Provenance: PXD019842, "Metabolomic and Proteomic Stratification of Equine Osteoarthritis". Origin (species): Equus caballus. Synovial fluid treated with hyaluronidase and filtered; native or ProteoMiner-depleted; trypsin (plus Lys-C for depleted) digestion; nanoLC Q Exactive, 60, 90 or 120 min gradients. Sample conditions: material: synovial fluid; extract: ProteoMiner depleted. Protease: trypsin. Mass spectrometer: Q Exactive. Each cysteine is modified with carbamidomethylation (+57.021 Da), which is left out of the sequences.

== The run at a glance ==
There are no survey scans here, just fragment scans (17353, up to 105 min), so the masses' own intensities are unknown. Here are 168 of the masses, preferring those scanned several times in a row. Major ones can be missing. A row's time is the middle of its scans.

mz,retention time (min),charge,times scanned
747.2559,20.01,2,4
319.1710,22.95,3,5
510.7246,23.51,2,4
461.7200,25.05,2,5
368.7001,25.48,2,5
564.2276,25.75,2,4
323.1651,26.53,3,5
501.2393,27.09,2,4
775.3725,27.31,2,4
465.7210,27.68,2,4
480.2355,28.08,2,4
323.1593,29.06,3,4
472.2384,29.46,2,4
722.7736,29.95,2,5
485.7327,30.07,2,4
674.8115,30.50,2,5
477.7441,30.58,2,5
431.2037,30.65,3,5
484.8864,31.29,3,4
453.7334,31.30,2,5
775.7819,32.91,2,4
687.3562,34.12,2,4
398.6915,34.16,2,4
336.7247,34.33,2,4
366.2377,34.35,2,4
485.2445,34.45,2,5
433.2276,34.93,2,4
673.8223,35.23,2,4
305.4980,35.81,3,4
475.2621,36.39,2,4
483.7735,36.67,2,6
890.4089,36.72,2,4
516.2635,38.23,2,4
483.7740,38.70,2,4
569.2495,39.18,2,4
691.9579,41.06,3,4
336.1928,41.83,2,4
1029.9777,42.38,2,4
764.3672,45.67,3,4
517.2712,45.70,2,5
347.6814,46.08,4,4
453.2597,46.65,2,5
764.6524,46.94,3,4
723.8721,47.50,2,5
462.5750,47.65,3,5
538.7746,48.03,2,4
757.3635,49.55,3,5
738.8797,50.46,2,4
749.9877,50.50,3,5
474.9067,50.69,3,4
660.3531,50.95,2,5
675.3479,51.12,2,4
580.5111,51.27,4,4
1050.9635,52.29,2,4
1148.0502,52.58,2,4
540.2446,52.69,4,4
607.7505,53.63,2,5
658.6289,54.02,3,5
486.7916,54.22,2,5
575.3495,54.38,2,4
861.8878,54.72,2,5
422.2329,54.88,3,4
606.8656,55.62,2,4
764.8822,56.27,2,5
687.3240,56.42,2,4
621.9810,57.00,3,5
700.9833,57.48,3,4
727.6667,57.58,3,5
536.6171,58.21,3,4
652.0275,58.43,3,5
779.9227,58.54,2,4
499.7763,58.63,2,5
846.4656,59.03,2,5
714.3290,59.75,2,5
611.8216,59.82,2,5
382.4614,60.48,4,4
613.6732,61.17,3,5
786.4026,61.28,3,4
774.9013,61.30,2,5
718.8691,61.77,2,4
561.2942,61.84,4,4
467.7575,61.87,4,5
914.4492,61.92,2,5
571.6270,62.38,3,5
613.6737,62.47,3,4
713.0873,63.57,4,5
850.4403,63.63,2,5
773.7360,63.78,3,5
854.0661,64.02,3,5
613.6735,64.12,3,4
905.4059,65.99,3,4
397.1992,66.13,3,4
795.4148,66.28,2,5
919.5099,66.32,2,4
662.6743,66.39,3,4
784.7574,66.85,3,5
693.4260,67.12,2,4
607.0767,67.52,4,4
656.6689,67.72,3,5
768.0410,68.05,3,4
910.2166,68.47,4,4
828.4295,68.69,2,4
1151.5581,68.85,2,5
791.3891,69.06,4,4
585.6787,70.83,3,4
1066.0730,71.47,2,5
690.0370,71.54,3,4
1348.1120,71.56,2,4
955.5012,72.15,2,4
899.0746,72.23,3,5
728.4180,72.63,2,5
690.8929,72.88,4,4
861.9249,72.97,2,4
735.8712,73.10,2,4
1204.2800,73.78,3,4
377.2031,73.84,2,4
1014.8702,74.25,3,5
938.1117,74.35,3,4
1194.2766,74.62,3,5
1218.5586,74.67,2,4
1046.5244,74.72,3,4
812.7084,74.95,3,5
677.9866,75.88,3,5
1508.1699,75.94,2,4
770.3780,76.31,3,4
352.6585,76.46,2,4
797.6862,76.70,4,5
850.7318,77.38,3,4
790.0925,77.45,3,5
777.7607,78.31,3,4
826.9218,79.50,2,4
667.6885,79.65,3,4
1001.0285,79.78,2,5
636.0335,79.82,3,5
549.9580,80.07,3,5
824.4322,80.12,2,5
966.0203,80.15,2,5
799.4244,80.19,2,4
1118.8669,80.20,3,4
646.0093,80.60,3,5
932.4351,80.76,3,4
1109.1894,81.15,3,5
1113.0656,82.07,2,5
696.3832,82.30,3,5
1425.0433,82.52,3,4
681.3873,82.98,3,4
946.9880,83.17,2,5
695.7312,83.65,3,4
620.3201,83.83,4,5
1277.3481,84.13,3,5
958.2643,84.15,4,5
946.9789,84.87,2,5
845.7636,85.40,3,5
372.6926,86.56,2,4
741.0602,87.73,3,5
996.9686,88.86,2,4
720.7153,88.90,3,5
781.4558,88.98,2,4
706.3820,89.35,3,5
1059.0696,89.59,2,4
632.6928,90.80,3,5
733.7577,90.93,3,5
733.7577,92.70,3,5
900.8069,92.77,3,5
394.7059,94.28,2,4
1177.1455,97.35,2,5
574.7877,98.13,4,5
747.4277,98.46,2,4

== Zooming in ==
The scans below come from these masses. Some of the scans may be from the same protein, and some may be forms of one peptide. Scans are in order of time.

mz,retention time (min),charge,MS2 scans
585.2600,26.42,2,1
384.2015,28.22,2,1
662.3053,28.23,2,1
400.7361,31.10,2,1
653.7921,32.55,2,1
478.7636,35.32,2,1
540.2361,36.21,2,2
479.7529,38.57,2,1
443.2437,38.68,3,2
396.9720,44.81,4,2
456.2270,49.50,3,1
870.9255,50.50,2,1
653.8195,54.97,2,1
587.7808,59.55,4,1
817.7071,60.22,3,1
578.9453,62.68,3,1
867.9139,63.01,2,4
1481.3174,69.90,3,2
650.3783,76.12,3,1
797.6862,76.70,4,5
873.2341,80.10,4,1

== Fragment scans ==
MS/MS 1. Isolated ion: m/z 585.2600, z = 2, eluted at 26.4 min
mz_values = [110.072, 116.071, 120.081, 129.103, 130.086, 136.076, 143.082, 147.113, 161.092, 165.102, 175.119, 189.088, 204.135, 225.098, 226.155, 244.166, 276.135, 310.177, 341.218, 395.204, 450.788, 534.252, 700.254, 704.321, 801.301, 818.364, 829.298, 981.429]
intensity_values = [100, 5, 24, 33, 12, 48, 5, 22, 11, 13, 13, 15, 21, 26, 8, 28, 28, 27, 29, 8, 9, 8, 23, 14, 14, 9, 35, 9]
Best candidate: TSYNPDEPPK with a sodium ion in place of a proton (+21.982 Da) (unlocalised)
Match probability: 90%
Source protein: Fibrinogen gamma chain (FGG, F6W2Y1)
Peak identities: {"136.076": "Imm-Y", "829.298": "b(7)", "129.103": "y(1)-H2O", "341.218": "y(3)", "244.166": "y(2)", "700.254": "b(6)", "147.113": "y(1)", "189.088": "b(2)", "801.301": "a(7)", "704.321": "y(6)", "130.086": "y(1)-NH3", "161.092": "a(2)", "981.429": "y(8)", "818.364": "y(7)", "226.155": "y(2)-H2O"}

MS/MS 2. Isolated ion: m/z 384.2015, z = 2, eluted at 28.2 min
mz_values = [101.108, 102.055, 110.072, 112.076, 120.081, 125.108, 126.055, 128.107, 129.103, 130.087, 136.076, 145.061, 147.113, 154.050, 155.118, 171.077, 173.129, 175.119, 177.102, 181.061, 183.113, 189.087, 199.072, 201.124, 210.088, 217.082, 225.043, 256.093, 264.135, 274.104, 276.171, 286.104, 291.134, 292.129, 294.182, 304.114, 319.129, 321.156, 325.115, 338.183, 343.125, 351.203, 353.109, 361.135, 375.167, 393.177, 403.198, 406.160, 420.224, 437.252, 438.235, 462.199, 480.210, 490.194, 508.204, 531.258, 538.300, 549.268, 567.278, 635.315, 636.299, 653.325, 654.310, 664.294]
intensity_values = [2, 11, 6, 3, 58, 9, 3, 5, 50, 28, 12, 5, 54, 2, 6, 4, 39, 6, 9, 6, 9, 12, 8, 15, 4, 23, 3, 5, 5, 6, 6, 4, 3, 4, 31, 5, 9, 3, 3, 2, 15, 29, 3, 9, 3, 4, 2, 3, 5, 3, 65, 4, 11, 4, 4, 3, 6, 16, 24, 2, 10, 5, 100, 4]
Best candidate: LSESGFK
Match probability: 99%
Source protein: Fibronectin (FN1, Q28377)
Peak identities: {"654.310": "y(6)", "438.235": "y(4)", "120.081": "Imm-F", "147.113": "y(1)", "129.103": "y(1)-H2O", "173.129": "a(2)", "294.182": "y(2)", "351.203": "y(3)", "130.087": "y(1)-NH3", "567.278": "y(5)", "217.082": "int. SE", "549.268": "y(5)-H2O", "201.124": "b(2)", "189.087": "int. SE-CO", "102.055": "Imm-E", "636.299": "y(6)-H2O", "361.135": "int. SESG", "183.113": "b(2)-H2O", "199.072": "int. SE-H2O", "276.171": "y(2)-H2O", "274.104": "int. ESG", "304.114": "int. SES", "420.224": "y(4)-H2O", "145.061": "int. SG", "256.093": "int. ESG-H2O", "292.129": "int. SGF", "286.104": "int. SES-H2O", "101.108": "Imm-K"}

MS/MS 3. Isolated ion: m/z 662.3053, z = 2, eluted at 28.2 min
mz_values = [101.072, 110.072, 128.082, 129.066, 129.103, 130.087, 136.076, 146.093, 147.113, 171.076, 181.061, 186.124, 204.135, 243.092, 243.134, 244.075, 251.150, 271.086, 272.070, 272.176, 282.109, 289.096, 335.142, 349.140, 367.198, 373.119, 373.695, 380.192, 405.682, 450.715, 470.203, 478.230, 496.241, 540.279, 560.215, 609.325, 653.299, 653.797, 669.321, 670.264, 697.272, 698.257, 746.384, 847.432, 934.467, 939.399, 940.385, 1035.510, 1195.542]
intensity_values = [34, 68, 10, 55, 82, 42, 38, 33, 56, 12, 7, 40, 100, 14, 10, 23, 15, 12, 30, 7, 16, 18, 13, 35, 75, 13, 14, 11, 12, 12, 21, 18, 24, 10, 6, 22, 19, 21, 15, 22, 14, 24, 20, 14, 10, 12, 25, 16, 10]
Best candidate: QCTSTHLEYGK
Match probability: 99%
Source protein: Complement factor H (CFH, F7E3H8)
Peak identities: {"204.135": "y(2)", "129.103": "y(1)-H2O", "367.198": "y(3)", "110.072": "Imm-H", "147.113": "y(1)", "130.087": "y(1)-NH3", "186.124": "y(2)-H2O", "136.076": "Imm-Y", "349.140": "b(6)-H2O^2", "101.072": "a(1)", "272.070": "b(2)-NH3", "940.385": "b(8)-NH3", "496.241": "y(4)", "698.257": "b(6)-NH3", "609.325": "y(5)", "470.203": "b(8)-H2O^2", "653.797": "p-NH3^2", "746.384": "y(6)", "653.299": "p-H2O^2", "289.096": "b(2)", "478.230": "y(4)-H2O", "1035.510": "y(9)", "251.150": "int. HL", "697.272": "b(6)-H2O", "847.432": "y(7)", "373.695": "y(6)^2", "373.119": "b(3)-NH3", "939.399": "b(8)-H2O", "271.086": "b(2)-H2O", "405.682": "b(7)-H2O^2", "380.192": "int. HLE", "1195.542": "y(10)", "243.134": "int. LE", "934.467": "y(8)", "560.215": "b(5)-H2O"}

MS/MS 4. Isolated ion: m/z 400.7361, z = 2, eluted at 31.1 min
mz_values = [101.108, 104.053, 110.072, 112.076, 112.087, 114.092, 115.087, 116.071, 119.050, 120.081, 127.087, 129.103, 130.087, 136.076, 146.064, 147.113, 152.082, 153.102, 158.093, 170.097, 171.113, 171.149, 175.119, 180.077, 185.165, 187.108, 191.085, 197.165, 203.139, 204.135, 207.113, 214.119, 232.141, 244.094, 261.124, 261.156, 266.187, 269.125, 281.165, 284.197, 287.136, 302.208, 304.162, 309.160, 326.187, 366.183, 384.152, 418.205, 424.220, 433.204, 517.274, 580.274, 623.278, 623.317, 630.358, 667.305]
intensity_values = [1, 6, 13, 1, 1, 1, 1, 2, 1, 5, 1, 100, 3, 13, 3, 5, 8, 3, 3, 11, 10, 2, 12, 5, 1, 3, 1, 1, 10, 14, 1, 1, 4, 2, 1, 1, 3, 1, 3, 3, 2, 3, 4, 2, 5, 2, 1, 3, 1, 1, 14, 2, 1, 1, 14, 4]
Best candidate: not identified

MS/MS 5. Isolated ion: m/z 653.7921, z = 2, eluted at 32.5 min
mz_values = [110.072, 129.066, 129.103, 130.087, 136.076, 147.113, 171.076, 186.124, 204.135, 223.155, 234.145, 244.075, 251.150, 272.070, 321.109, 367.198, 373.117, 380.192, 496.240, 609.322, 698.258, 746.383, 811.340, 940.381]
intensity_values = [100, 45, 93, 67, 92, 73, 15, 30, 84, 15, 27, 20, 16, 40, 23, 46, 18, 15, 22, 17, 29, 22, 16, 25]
Relative to scan 3, this peptide measures about 17.03 Da lighter. The peaks in common include that scan's y(1), y(2), y(3), y(4), y(5) and y(6). Moved by the same mass: that scan's b(2) to 272.070.
Best candidate: [Gln->pyro-Glu]-QCTSTHLEYGK
Match probability: 99%
Source protein: Complement factor H (CFH, F7E3H8)
Peak identities: {"110.072": "Imm-H", "129.103": "y(1)-H2O", "136.076": "Imm-Y", "204.135": "y(2)", "147.113": "y(1)", "130.087": "y(1)-NH3", "367.198": "y(3)", "272.070": "b(2)", "186.124": "y(2)-H2O", "698.258": "b(6)", "940.381": "b(8)", "746.383": "y(6)", "496.240": "y(4)", "244.075": "a(2)", "373.117": "b(3)", "609.322": "y(5)", "811.340": "b(7)", "251.150": "int. HL", "380.192": "int. HLE", "223.155": "int. HL-CO"}

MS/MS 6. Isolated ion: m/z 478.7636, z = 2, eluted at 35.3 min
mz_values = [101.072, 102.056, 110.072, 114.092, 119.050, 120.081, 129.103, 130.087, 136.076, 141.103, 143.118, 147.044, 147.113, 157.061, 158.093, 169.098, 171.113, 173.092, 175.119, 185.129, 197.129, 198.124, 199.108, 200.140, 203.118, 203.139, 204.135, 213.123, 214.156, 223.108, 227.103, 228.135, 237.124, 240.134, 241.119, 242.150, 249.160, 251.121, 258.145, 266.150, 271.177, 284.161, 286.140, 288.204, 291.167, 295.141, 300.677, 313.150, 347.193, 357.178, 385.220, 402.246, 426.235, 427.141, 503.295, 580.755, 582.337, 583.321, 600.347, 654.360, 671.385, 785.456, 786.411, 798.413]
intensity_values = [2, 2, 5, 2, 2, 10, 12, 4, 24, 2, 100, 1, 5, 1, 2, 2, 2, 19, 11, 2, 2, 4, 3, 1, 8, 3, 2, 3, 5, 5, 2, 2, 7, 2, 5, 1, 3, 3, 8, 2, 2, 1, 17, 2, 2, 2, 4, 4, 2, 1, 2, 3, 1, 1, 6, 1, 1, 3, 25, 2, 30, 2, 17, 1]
Best candidate: TPSAPASGIR
Match probability: 99%
Source protein: TATA-box binding protein associated factor 4 (TAF4, A0A9L0RJ52)
Peak identities: {"671.385": "y(7)", "600.347": "y(6)", "286.140": "b(3)", "175.119": "y(1)", "258.145": "a(3)", "503.295": "y(5)", "313.150": "int. PASG", "300.677": "y(6)^2", "583.321": "y(6)-NH3", "199.108": "b(2)", "158.093": "y(1)-NH3", "171.113": "a(2)", "288.204": "y(2)", "271.177": "y(2)-NH3", "654.360": "y(7)-NH3", "240.134": "int. APA", "357.178": "b(4)", "426.235": "int. PASGI", "582.337": "y(6)-H2O"}

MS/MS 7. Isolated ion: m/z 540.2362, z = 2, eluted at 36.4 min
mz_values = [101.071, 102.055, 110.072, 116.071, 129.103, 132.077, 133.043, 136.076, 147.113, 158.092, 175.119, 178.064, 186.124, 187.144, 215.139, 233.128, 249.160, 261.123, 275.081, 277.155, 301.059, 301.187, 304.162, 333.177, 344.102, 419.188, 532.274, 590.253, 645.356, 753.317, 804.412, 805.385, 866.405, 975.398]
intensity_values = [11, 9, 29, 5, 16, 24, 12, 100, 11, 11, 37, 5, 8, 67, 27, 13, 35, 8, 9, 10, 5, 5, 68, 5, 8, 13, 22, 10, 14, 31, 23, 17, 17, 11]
Best candidate: NCCILDER
Match probability: 99%
Source protein: Fibrinogen gamma chain (FGG, F6W2Y1)
Peak identities: {"304.162": "y(2)", "175.119": "y(1)", "532.274": "y(4)", "805.385": "y(6)", "645.356": "y(5)", "419.188": "y(3)", "133.043": "Imm-C(cam)", "158.092": "y(1)-NH3", "275.081": "b(2)", "102.055": "Imm-E"}

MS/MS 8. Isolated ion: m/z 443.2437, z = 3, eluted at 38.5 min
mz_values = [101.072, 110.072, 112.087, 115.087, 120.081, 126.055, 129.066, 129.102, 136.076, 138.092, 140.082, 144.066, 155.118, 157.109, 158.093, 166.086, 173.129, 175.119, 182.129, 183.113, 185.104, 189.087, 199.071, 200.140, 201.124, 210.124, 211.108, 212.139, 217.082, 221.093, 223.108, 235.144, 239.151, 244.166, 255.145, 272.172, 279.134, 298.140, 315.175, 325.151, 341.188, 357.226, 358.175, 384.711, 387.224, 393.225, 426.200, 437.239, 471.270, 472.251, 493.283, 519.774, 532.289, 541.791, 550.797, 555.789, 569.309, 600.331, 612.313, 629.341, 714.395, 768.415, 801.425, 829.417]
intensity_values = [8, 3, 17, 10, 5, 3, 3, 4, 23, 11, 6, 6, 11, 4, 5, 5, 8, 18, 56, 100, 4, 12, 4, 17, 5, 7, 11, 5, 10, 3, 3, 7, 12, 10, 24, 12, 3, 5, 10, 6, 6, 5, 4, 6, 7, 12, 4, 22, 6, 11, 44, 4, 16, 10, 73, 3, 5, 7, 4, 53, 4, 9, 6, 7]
Best candidate: QVDTVRPPYPR
Match probability: 99%
Source protein: Vitronectin (VTN, F6V881)
Peak identities: {"183.113": "int. TV-H2O", "550.797": "y(9)^2", "629.341": "y(5)", "493.283": "y(8)^2", "255.145": "y(2)-NH3", "136.076": "Imm-Y", "437.239": "p-H2O^3", "175.119": "y(1)", "200.140": "a(2)", "112.087": "Imm-R-NH3", "532.289": "y(4)", "272.172": "y(2)", "393.225": "y(6)^2", "189.087": "int. DT-CO", "472.251": "int. DTVR", "211.108": "b(2)-NH3", "541.791": "y(9)-H2O^2", "315.175": "y(5)^2", "217.082": "int. DT", "768.415": "y(6)-NH3", "101.072": "a(1)", "173.129": "int. TV-CO", "600.331": "y(10)^2", "210.124": "b(2)-H2O", "341.188": "b(6)-H2O^2", "325.151": "b(3)-H2O", "384.711": "y(6)-NH3^2", "158.093": "y(1)-NH3", "201.124": "int. TV", "357.226": "int. TVR", "519.774": "b(9)-H2O^2", "157.109": "y(1)-H2O", "612.313": "y(5)-NH3", "358.175": "int. PPY", "426.200": "b(4)-H2O", "199.071": "int. DT-H2O"}

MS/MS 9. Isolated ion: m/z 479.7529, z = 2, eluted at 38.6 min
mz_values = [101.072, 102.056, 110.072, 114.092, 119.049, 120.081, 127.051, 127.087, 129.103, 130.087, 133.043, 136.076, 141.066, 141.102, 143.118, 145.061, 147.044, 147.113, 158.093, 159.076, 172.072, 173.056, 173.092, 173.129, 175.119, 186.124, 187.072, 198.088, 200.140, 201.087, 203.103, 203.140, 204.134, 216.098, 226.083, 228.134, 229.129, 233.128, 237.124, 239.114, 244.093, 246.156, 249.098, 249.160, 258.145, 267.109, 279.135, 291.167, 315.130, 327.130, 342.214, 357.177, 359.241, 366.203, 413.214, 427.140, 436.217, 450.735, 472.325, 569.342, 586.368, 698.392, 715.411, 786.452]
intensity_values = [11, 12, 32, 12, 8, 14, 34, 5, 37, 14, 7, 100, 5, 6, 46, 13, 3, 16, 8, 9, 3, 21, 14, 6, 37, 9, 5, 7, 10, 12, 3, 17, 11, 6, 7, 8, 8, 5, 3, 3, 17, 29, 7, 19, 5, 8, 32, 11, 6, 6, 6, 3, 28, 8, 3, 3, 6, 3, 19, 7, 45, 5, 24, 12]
Best candidate: GDAENLLAR
Match probability: 99%
Source protein: Dickkopf-related protein 3 (DKK3, F6WE78)
Peak identities: {"586.368": "y(5)", "175.119": "y(1)", "246.156": "y(2)", "359.241": "y(3)", "715.411": "y(6)", "173.056": "b(2)", "472.325": "y(4)", "244.093": "b(3)", "145.061": "a(2)", "786.452": "y(7)", "102.056": "Imm-E", "158.093": "y(1)-NH3", "229.129": "y(2)-NH3", "569.342": "y(5)-NH3", "226.083": "b(3)-H2O", "315.130": "int. AEN", "342.214": "y(3)-NH3", "216.098": "a(3)", "357.177": "int. ENL"}

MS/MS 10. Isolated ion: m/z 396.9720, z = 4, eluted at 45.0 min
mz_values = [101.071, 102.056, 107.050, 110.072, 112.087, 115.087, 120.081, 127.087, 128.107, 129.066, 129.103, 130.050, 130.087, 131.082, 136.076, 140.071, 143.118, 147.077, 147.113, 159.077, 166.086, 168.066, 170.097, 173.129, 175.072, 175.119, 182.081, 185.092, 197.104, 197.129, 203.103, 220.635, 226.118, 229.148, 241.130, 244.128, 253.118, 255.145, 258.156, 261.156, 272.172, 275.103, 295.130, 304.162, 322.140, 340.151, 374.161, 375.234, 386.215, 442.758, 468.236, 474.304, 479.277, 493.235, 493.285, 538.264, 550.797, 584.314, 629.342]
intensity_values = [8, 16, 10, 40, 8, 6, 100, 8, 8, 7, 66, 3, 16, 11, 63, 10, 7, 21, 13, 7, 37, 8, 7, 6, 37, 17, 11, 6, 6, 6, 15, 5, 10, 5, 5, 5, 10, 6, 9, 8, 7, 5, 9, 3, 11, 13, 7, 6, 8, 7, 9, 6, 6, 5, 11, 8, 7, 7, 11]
Relative to scan 8, the neutral mass is about 257.15 Da heavier. Recurring here: scan 8's y(1), y(2), y(5), y(8)^2 and y(9)^2.
Best candidate: TRQVDTVRPPYPR
Match probability: 99%
Source protein: Vitronectin (VTN, F6V881)
Peak identities: {"136.076": "Imm-Y", "175.119": "y(1)", "629.342": "y(5)", "493.285": "y(8)^2", "258.156": "b(2)", "386.215": "b(3)", "112.087": "Imm-R-NH3", "101.071": "Imm-Q", "550.797": "y(9)^2", "272.172": "y(2)", "442.758": "y(7)^2", "255.145": "y(2)-NH3", "241.130": "b(2)-NH3"}

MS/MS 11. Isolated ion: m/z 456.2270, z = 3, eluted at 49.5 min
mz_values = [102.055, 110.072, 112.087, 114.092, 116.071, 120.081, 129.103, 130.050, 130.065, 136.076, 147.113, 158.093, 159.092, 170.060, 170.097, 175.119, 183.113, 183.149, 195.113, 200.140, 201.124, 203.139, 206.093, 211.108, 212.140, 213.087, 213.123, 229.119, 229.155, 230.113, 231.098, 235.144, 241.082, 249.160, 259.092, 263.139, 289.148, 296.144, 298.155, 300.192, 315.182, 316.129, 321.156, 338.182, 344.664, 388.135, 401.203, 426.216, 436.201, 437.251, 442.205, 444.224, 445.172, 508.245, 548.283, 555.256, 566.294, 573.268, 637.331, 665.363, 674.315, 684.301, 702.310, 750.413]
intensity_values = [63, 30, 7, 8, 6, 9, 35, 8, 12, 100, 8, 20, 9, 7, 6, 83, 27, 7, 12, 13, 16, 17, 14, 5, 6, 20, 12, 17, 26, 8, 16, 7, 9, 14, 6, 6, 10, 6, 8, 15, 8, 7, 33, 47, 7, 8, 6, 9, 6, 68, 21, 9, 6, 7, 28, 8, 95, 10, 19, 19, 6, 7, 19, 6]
Best candidate: KWQ[Deamidated]EEVEVYR
Match probability: 98%
Source protein: Apolipoprotein A-I (APOA1, A0A9L0RR06)
Peak identities: {"136.076": "Imm-Y", "566.294": "y(4)", "175.119": "y(1)", "437.251": "y(3)", "102.055": "Imm-E", "338.182": "y(2)", "321.156": "y(2)-NH3", "548.283": "y(4)-H2O", "158.093": "b(2)^2", "665.363": "y(5)", "702.310": "b(5)", "229.119": "int. EV", "231.098": "int. Q[Deamidated]E-CO", "201.124": "int. EV-CO", "573.268": "b(4)", "159.092": "Imm-W", "444.224": "b(3)", "426.216": "b(3)-H2O", "241.082": "int. Q[Deamidated]E-H2O", "315.182": "b(2)", "388.135": "int. Q[Deamidated]EE", "555.256": "b(4)-H2O", "298.155": "b(2)-NH3", "684.301": "b(5)-H2O", "112.087": "Imm-R-NH3", "316.129": "int. WQ[Deamidated]", "235.144": "int. VY-CO", "674.315": "a(5)", "259.092": "int. Q[Deamidated]E", "263.139": "int. VY", "445.172": "int. WQ[Deamidated]E", "211.108": "int. EV-H2O"}

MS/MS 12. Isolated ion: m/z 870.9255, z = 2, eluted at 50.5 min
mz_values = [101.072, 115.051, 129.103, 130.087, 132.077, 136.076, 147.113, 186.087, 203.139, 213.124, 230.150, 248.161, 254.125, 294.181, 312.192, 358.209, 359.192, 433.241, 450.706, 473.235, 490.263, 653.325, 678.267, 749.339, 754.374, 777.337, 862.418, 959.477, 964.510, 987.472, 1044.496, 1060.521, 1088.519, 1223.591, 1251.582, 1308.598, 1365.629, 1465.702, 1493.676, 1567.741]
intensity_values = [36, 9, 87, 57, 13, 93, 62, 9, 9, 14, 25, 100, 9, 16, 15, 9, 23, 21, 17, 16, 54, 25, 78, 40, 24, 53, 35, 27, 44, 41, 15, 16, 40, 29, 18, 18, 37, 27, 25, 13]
Best candidate: CYTN[Ammonia-loss]RVPLTYGGQTK
Match probability: 70%
Source protein: Joining chain of multimeric IgA and IgM (A0A9L0RV55), if the peptide is right
Peak identities: {"248.161": "y(2)", "136.076": "Imm-Y", "129.103": "y(1)-H2O", "678.267": "b(5)", "147.113": "y(1)", "130.087": "y(1)-NH3", "490.263": "y(5)", "777.337": "b(6)", "964.510": "y(9)", "987.472": "b(8)", "1088.519": "b(9)", "749.339": "a(6)", "1365.629": "b(12)", "101.072": "Imm-Q", "862.418": "p-NH3^2", "1223.591": "a(10)", "959.477": "a(8)", "230.150": "y(2)-H2O", "1493.676": "b(13)", "653.325": "y(6)", "754.374": "y(7)", "359.192": "y(3)-NH3", "433.241": "y(4)", "1308.598": "b(11)", "1251.582": "b(10)", "1060.521": "a(9)", "294.181": "int. PLT-H2O", "473.235": "y(5)-NH3", "312.192": "int. PLT", "186.087": "int. GQ", "115.051": "int. GG", "254.125": "int. N[Ammonia-loss]R", "358.209": "y(3)-H2O"}

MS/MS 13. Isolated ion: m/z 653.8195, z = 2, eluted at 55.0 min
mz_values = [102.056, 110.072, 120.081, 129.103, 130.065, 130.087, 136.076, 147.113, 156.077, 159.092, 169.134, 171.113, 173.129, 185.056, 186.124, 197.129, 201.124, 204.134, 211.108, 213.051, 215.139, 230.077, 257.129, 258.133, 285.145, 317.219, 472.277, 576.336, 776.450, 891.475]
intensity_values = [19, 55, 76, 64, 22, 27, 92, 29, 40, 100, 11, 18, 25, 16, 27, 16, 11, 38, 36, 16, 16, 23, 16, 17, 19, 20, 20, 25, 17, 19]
Best candidate: DNWDSLGTTLGK
Match probability: 99%
Source protein: Apolipoprotein A-I (APOA1, A0A9L0RR06)
Peak identities: {"159.092": "Imm-W", "129.103": "y(1)-H2O", "204.134": "y(2)", "147.113": "y(1)", "186.124": "y(2)-H2O", "130.087": "y(1)-NH3", "576.336": "y(6)", "230.077": "b(2)", "317.219": "y(3)", "891.475": "y(9)", "776.450": "y(8)", "213.051": "b(2)-NH3"}

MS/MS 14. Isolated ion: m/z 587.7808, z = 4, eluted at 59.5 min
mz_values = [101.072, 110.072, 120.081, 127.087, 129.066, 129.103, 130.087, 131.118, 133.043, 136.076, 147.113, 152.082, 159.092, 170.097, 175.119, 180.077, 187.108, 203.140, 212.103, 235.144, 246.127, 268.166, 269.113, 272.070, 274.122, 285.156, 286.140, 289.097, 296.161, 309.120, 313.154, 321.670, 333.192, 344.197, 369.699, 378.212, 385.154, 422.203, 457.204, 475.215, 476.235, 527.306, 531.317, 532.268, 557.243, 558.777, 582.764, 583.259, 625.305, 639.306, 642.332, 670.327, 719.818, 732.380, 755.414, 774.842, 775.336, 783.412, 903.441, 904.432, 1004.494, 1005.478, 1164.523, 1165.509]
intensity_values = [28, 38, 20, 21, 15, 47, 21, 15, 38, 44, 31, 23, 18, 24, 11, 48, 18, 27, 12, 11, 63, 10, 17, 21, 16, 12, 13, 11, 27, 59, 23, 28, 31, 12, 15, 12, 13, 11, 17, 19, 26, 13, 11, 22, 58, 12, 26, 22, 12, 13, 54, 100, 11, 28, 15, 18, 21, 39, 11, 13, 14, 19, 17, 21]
Best candidate: DNRGNLLQCICTGNGRGEWK
Match probability: 99%
Source protein: Fibronectin (FN1, Q28377)
Peak identities: {"670.327": "b(6)", "557.243": "b(5)", "642.332": "a(6)", "129.103": "y(1)-H2O", "783.412": "b(7)", "133.043": "Imm-C(cam)", "147.113": "y(1)", "333.192": "y(2)", "101.072": "Imm-Q", "732.380": "y(6)", "582.764": "y(10)^2", "130.087": "y(1)-NH3", "774.842": "y(13)-NH3^2", "159.092": "Imm-W", "1164.523": "y(10)", "755.414": "a(7)", "1004.494": "y(9)", "639.306": "y(11)^2", "285.156": "int. GNL", "903.441": "y(8)"}

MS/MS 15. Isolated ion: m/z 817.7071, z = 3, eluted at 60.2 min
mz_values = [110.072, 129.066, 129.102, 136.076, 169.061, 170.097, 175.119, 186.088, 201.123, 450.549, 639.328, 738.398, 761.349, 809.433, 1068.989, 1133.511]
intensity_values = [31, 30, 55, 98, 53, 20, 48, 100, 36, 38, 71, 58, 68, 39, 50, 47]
Best candidate: GQESANSDRFSNADYAVGYMLR
Match probability: 90%
Source protein: Chitinase-3-like protein 1 (CHI3L1, A0A3Q2LG11)
Peak identities: {"186.088": "b(2)", "136.076": "Imm-Y", "639.328": "y(5)", "738.398": "y(6)", "169.061": "b(2)-NH3", "1068.989": "y(19)^2", "175.119": "y(1)", "1133.511": "y(20)^2", "809.433": "y(7)"}

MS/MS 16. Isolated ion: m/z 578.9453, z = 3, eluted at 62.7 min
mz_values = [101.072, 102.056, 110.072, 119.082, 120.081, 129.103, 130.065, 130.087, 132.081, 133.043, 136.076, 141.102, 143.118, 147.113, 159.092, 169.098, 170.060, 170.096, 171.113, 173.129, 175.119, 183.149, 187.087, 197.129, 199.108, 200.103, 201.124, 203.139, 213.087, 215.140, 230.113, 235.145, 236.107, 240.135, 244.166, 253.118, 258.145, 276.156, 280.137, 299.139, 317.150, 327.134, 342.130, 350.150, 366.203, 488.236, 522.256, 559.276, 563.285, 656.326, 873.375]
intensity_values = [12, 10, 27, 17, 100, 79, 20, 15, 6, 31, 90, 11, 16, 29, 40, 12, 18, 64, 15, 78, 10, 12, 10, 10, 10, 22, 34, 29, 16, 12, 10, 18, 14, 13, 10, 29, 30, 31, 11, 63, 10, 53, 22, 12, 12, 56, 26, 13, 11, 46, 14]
Best candidate: SIAQYWLGCPAPDEK
Match probability: 99%
Source protein: Vitronectin (VTN, F6V881)
Peak identities: {"136.076": "Imm-Y", "129.103": "y(1)-H2O", "173.129": "a(2)", "488.236": "y(4)", "656.326": "y(6)", "159.092": "Imm-W", "201.124": "b(2)", "133.043": "Imm-C(cam)", "276.156": "y(2)", "258.145": "y(2)-H2O", "147.113": "y(1)", "342.130": "int. PDE", "130.087": "y(1)-NH3", "236.107": "y(4)-NH3^2", "873.375": "y(8)", "559.276": "y(5)", "101.072": "Imm-Q", "280.137": "y(5)^2", "563.285": "b(5)", "244.166": "a(3)", "187.087": "y(3)-H2O^2", "102.056": "Imm-E"}

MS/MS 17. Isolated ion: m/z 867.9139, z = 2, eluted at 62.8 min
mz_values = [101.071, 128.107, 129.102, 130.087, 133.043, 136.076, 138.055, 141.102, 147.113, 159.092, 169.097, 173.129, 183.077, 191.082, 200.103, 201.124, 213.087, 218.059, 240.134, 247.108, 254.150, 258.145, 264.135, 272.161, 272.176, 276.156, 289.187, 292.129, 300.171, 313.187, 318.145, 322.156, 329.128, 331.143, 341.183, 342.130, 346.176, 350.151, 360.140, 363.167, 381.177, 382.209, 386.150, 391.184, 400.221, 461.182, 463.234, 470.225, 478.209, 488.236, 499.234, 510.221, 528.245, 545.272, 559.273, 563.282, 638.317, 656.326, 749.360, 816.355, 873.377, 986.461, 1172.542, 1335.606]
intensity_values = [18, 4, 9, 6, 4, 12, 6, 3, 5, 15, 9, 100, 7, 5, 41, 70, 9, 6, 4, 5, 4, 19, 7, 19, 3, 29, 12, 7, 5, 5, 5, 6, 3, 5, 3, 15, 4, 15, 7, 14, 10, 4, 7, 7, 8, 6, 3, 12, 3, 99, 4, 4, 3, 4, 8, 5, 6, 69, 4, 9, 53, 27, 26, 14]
Same neutral mass as scan 16, at another charge and at about the same time. Recurring here: that scan's b(2), b(5), y(1), y(2), y(4), y(5), y(6) and y(8).
Best candidate: SIAQYWLGCPAPDEK
Match probability: 99%
Source protein: Vitronectin (VTN, F6V881)
Peak identities: {"173.129": "a(2)", "488.236": "y(4)", "201.124": "b(2)", "656.326": "y(6)", "873.377": "y(8)", "200.103": "int. AQ", "276.156": "y(2)", "986.461": "y(9)", "1172.542": "y(10)", "258.145": "y(2)-H2O", "272.161": "b(3)", "101.071": "Imm-Q", "159.092": "Imm-W", "350.151": "int. YW", "342.130": "int. PDE", "1335.606": "y(11)", "363.167": "int. AQY", "136.076": "Imm-Y", "470.225": "y(4)-H2O", "381.177": "int. PAPD", "213.087": "int. PD", "169.097": "int. PA", "129.102": "y(1)-H2O", "816.355": "y(7)", "400.221": "b(4)", "559.273": "y(5)", "391.184": "y(3)", "264.135": "int. QY-CO", "386.150": "int. GCPA", "292.129": "int. QY", "322.156": "int. YW-CO", "218.059": "int. GC", "638.317": "y(6)-H2O", "130.087": "y(1)-NH3", "300.171": "int. WL", "563.282": "b(5)", "147.113": "y(1)", "331.143": "int. LGC", "313.187": "int. IAQ", "382.209": "b(4)-H2O", "545.272": "b(5)-H2O", "510.221": "int. PAPDE", "254.150": "b(3)-H2O", "133.043": "Imm-C(cam)", "749.360": "b(6)", "329.128": "int. CPA", "272.176": "int. WL-CO", "478.209": "int. QYW", "463.234": "int. YWL", "141.102": "int. PA-CO"}

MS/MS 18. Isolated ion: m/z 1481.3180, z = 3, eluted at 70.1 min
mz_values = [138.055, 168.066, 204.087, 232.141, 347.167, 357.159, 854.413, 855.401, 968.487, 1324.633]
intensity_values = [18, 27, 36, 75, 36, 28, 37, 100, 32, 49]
Best candidate: QMLCTCLGNGVSCQETAVTQTYGGNSNGEPCVLPFTYN[Deamidated]GR
Match probability: 60%
Source protein: Fibronectin (FN1, Q28377), if the peptide is right
Peak identities: {"855.401": "y(7)", "232.141": "y(2)", "1324.633": "y(11)", "347.167": "y(3)", "968.487": "y(8)", "357.159": "int. PCV"}

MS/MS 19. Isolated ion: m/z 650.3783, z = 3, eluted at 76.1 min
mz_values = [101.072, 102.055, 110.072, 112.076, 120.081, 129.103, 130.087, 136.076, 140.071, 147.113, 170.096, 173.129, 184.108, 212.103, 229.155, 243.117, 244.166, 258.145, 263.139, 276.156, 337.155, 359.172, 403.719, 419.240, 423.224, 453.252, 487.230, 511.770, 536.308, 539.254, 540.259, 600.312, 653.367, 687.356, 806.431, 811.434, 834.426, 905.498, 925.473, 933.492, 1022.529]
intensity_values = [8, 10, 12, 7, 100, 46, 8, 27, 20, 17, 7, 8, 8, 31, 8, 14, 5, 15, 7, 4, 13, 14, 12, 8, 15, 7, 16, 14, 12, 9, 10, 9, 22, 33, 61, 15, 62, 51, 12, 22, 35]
Best candidate: KNYRIMVSIVMGIPTVK
Match probability: 60%
Source protein: Alpha-1,3-mannosyl-glycoprotein 4-beta-N-acetylglucosaminyltransferase A (MGAT4A, A0A5F5PJ86), if the peptide is right
Peak identities: {"806.431": "b(6)", "905.498": "b(7)", "129.103": "y(1)-H2O", "136.076": "Imm-Y", "147.113": "y(1)", "403.719": "b(6)^2", "130.087": "y(1)-NH3", "229.155": "y(2)-NH3", "453.252": "b(7)^2"}

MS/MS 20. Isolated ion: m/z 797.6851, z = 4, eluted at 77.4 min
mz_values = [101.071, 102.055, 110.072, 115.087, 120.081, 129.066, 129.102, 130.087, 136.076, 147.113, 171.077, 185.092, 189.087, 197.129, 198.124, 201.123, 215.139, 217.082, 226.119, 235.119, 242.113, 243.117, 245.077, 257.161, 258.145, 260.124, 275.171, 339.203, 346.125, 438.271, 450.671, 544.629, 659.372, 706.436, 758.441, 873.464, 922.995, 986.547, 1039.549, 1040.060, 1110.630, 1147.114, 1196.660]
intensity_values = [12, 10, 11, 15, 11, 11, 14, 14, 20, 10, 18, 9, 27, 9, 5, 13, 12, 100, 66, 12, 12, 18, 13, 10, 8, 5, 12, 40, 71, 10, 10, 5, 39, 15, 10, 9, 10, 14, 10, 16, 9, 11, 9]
Best candidate: TDELPQLVTLPHPNLHGPEILDVPSTVQK
Match probability: 90%
Source protein: Fibronectin (FN1, Q28377)
Peak identities: {"217.082": "b(2)", "346.125": "b(3)", "226.119": "int. PQ", "339.203": "int. LPQ", "659.372": "y(6)", "189.087": "a(2)", "1040.060": "y(19)^2+i", "130.087": "y(1)-NH3", "129.102": "y(1)-H2O", "986.547": "y(9)", "245.077": "int. DE", "201.123": "int. VT", "101.071": "Imm-Q", "275.171": "y(2)", "215.139": "int. TL", "235.119": "int. PH", "110.072": "Imm-H", "438.271": "int. PQLV", "257.161": "y(2)-H2O", "922.995": "b(17)-H2O^2", "102.055": "Imm-E", "147.113": "y(1)", "758.441": "y(7)", "1039.549": "y(19)^2", "185.092": "int. PS", "197.129": "int. VP", "873.464": "y(8)", "258.145": "y(2)-NH3", "198.124": "int. PQ-CO"}

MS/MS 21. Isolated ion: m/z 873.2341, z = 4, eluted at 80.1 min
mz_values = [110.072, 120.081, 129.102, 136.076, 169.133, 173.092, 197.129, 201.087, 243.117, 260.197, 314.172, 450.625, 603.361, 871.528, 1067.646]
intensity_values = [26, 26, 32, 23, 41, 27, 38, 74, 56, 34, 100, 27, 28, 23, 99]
Best candidate: AELAPDGQGATLRIPITCTASVSLPVIGQVVDLK
Match probability: 60%
Source protein: BPI fold containing family A member 2 (BPIFA2, F7DU87), if the peptide is right
Peak identities: {"314.172": "b(3)", "1067.646": "y(10)", "201.087": "b(2)", "169.133": "int. PV-CO", "197.129": "int. PV", "260.197": "y(2)", "129.102": "y(1)-H2O", "173.092": "a(2)", "871.528": "y(8)"}

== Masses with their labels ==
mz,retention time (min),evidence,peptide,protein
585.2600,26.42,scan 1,TSYNPDEPPK with a sodium ion in place of a proton (+21.982 Da); the site is not settled,FGG
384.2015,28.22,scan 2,LSESGFK,FN1
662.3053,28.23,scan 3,QCTSTHLEYGK,CFH
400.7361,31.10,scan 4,no label,-
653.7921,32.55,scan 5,[Gln->pyro-Glu]-QCTSTHLEYGK,CFH
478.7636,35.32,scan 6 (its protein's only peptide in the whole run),TPSAPASGIR,TAF4 (rests on one peptide)
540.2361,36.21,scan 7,NCCILDER,FGG
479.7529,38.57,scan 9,GDAENLLAR,DKK3
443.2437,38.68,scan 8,QVDTVRPPYPR,VTN
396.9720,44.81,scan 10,TRQVDTVRPPYPR,VTN
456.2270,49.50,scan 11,KWQ[Deamidated]EEVEVYR,APOA1
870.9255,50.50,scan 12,CYTN[Ammonia-loss]RVPLTYGGQTK (uncertain),"Joining chain of multimeric IgA and IgM (A0A9L0RV55), if the peptide is right"
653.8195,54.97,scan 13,DNWDSLGTTLGK,APOA1
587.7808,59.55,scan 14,DNRGNLLQCICTGNGRGEWK,FN1
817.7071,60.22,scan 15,GQESANSDRFSNADYAVGYMLR,CHI3L1
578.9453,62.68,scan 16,SIAQYWLGCPAPDEK,VTN
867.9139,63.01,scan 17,SIAQYWLGCPAPDEK,VTN
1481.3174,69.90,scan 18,QMLCTCLGNGVSCQETAVTQTYGGNSNGEPCVLPFTYN[Deamidated]GR (uncertain),"FN1, if the peptide is right"
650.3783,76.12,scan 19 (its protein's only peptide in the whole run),KNYRIMVSIVMGIPTVK (uncertain),"MGAT4A, if the peptide is right (rests on one peptide)"
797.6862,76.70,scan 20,TDELPQLVTLPHPNLHGPEILDVPSTVQK,FN1
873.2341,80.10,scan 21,AELAPDGQGATLRIPITCTASVSLPVIGQVVDLK (uncertain),"BPIFA2, if the peptide is right"

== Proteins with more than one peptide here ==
- Scans 1 and 7: 2 peptides of Fibrinogen gamma chain (FGG, F6W2Y1). These scans cover residues 33-40 and 92-101 of its 444 residues.
- Scans 2, 14 and 20: 3 peptides of Fibronectin (FN1, Q28377). These scans cover residues 250-269, 2082-2110 and 2315-2321 of its 2477 residues. Scan 18 may belong here too.
- Scans 8, 10, 16 and 17: 3 peptides of Vitronectin (VTN, F6V881). These scans cover residues 458-485 of its 485 residues.
- Scans 11 and 13: 2 peptides of Apolipoprotein A-I (APOA1, A0A9L0RR06). These scans cover residues 71-82 and 130-139 of its 251 residues.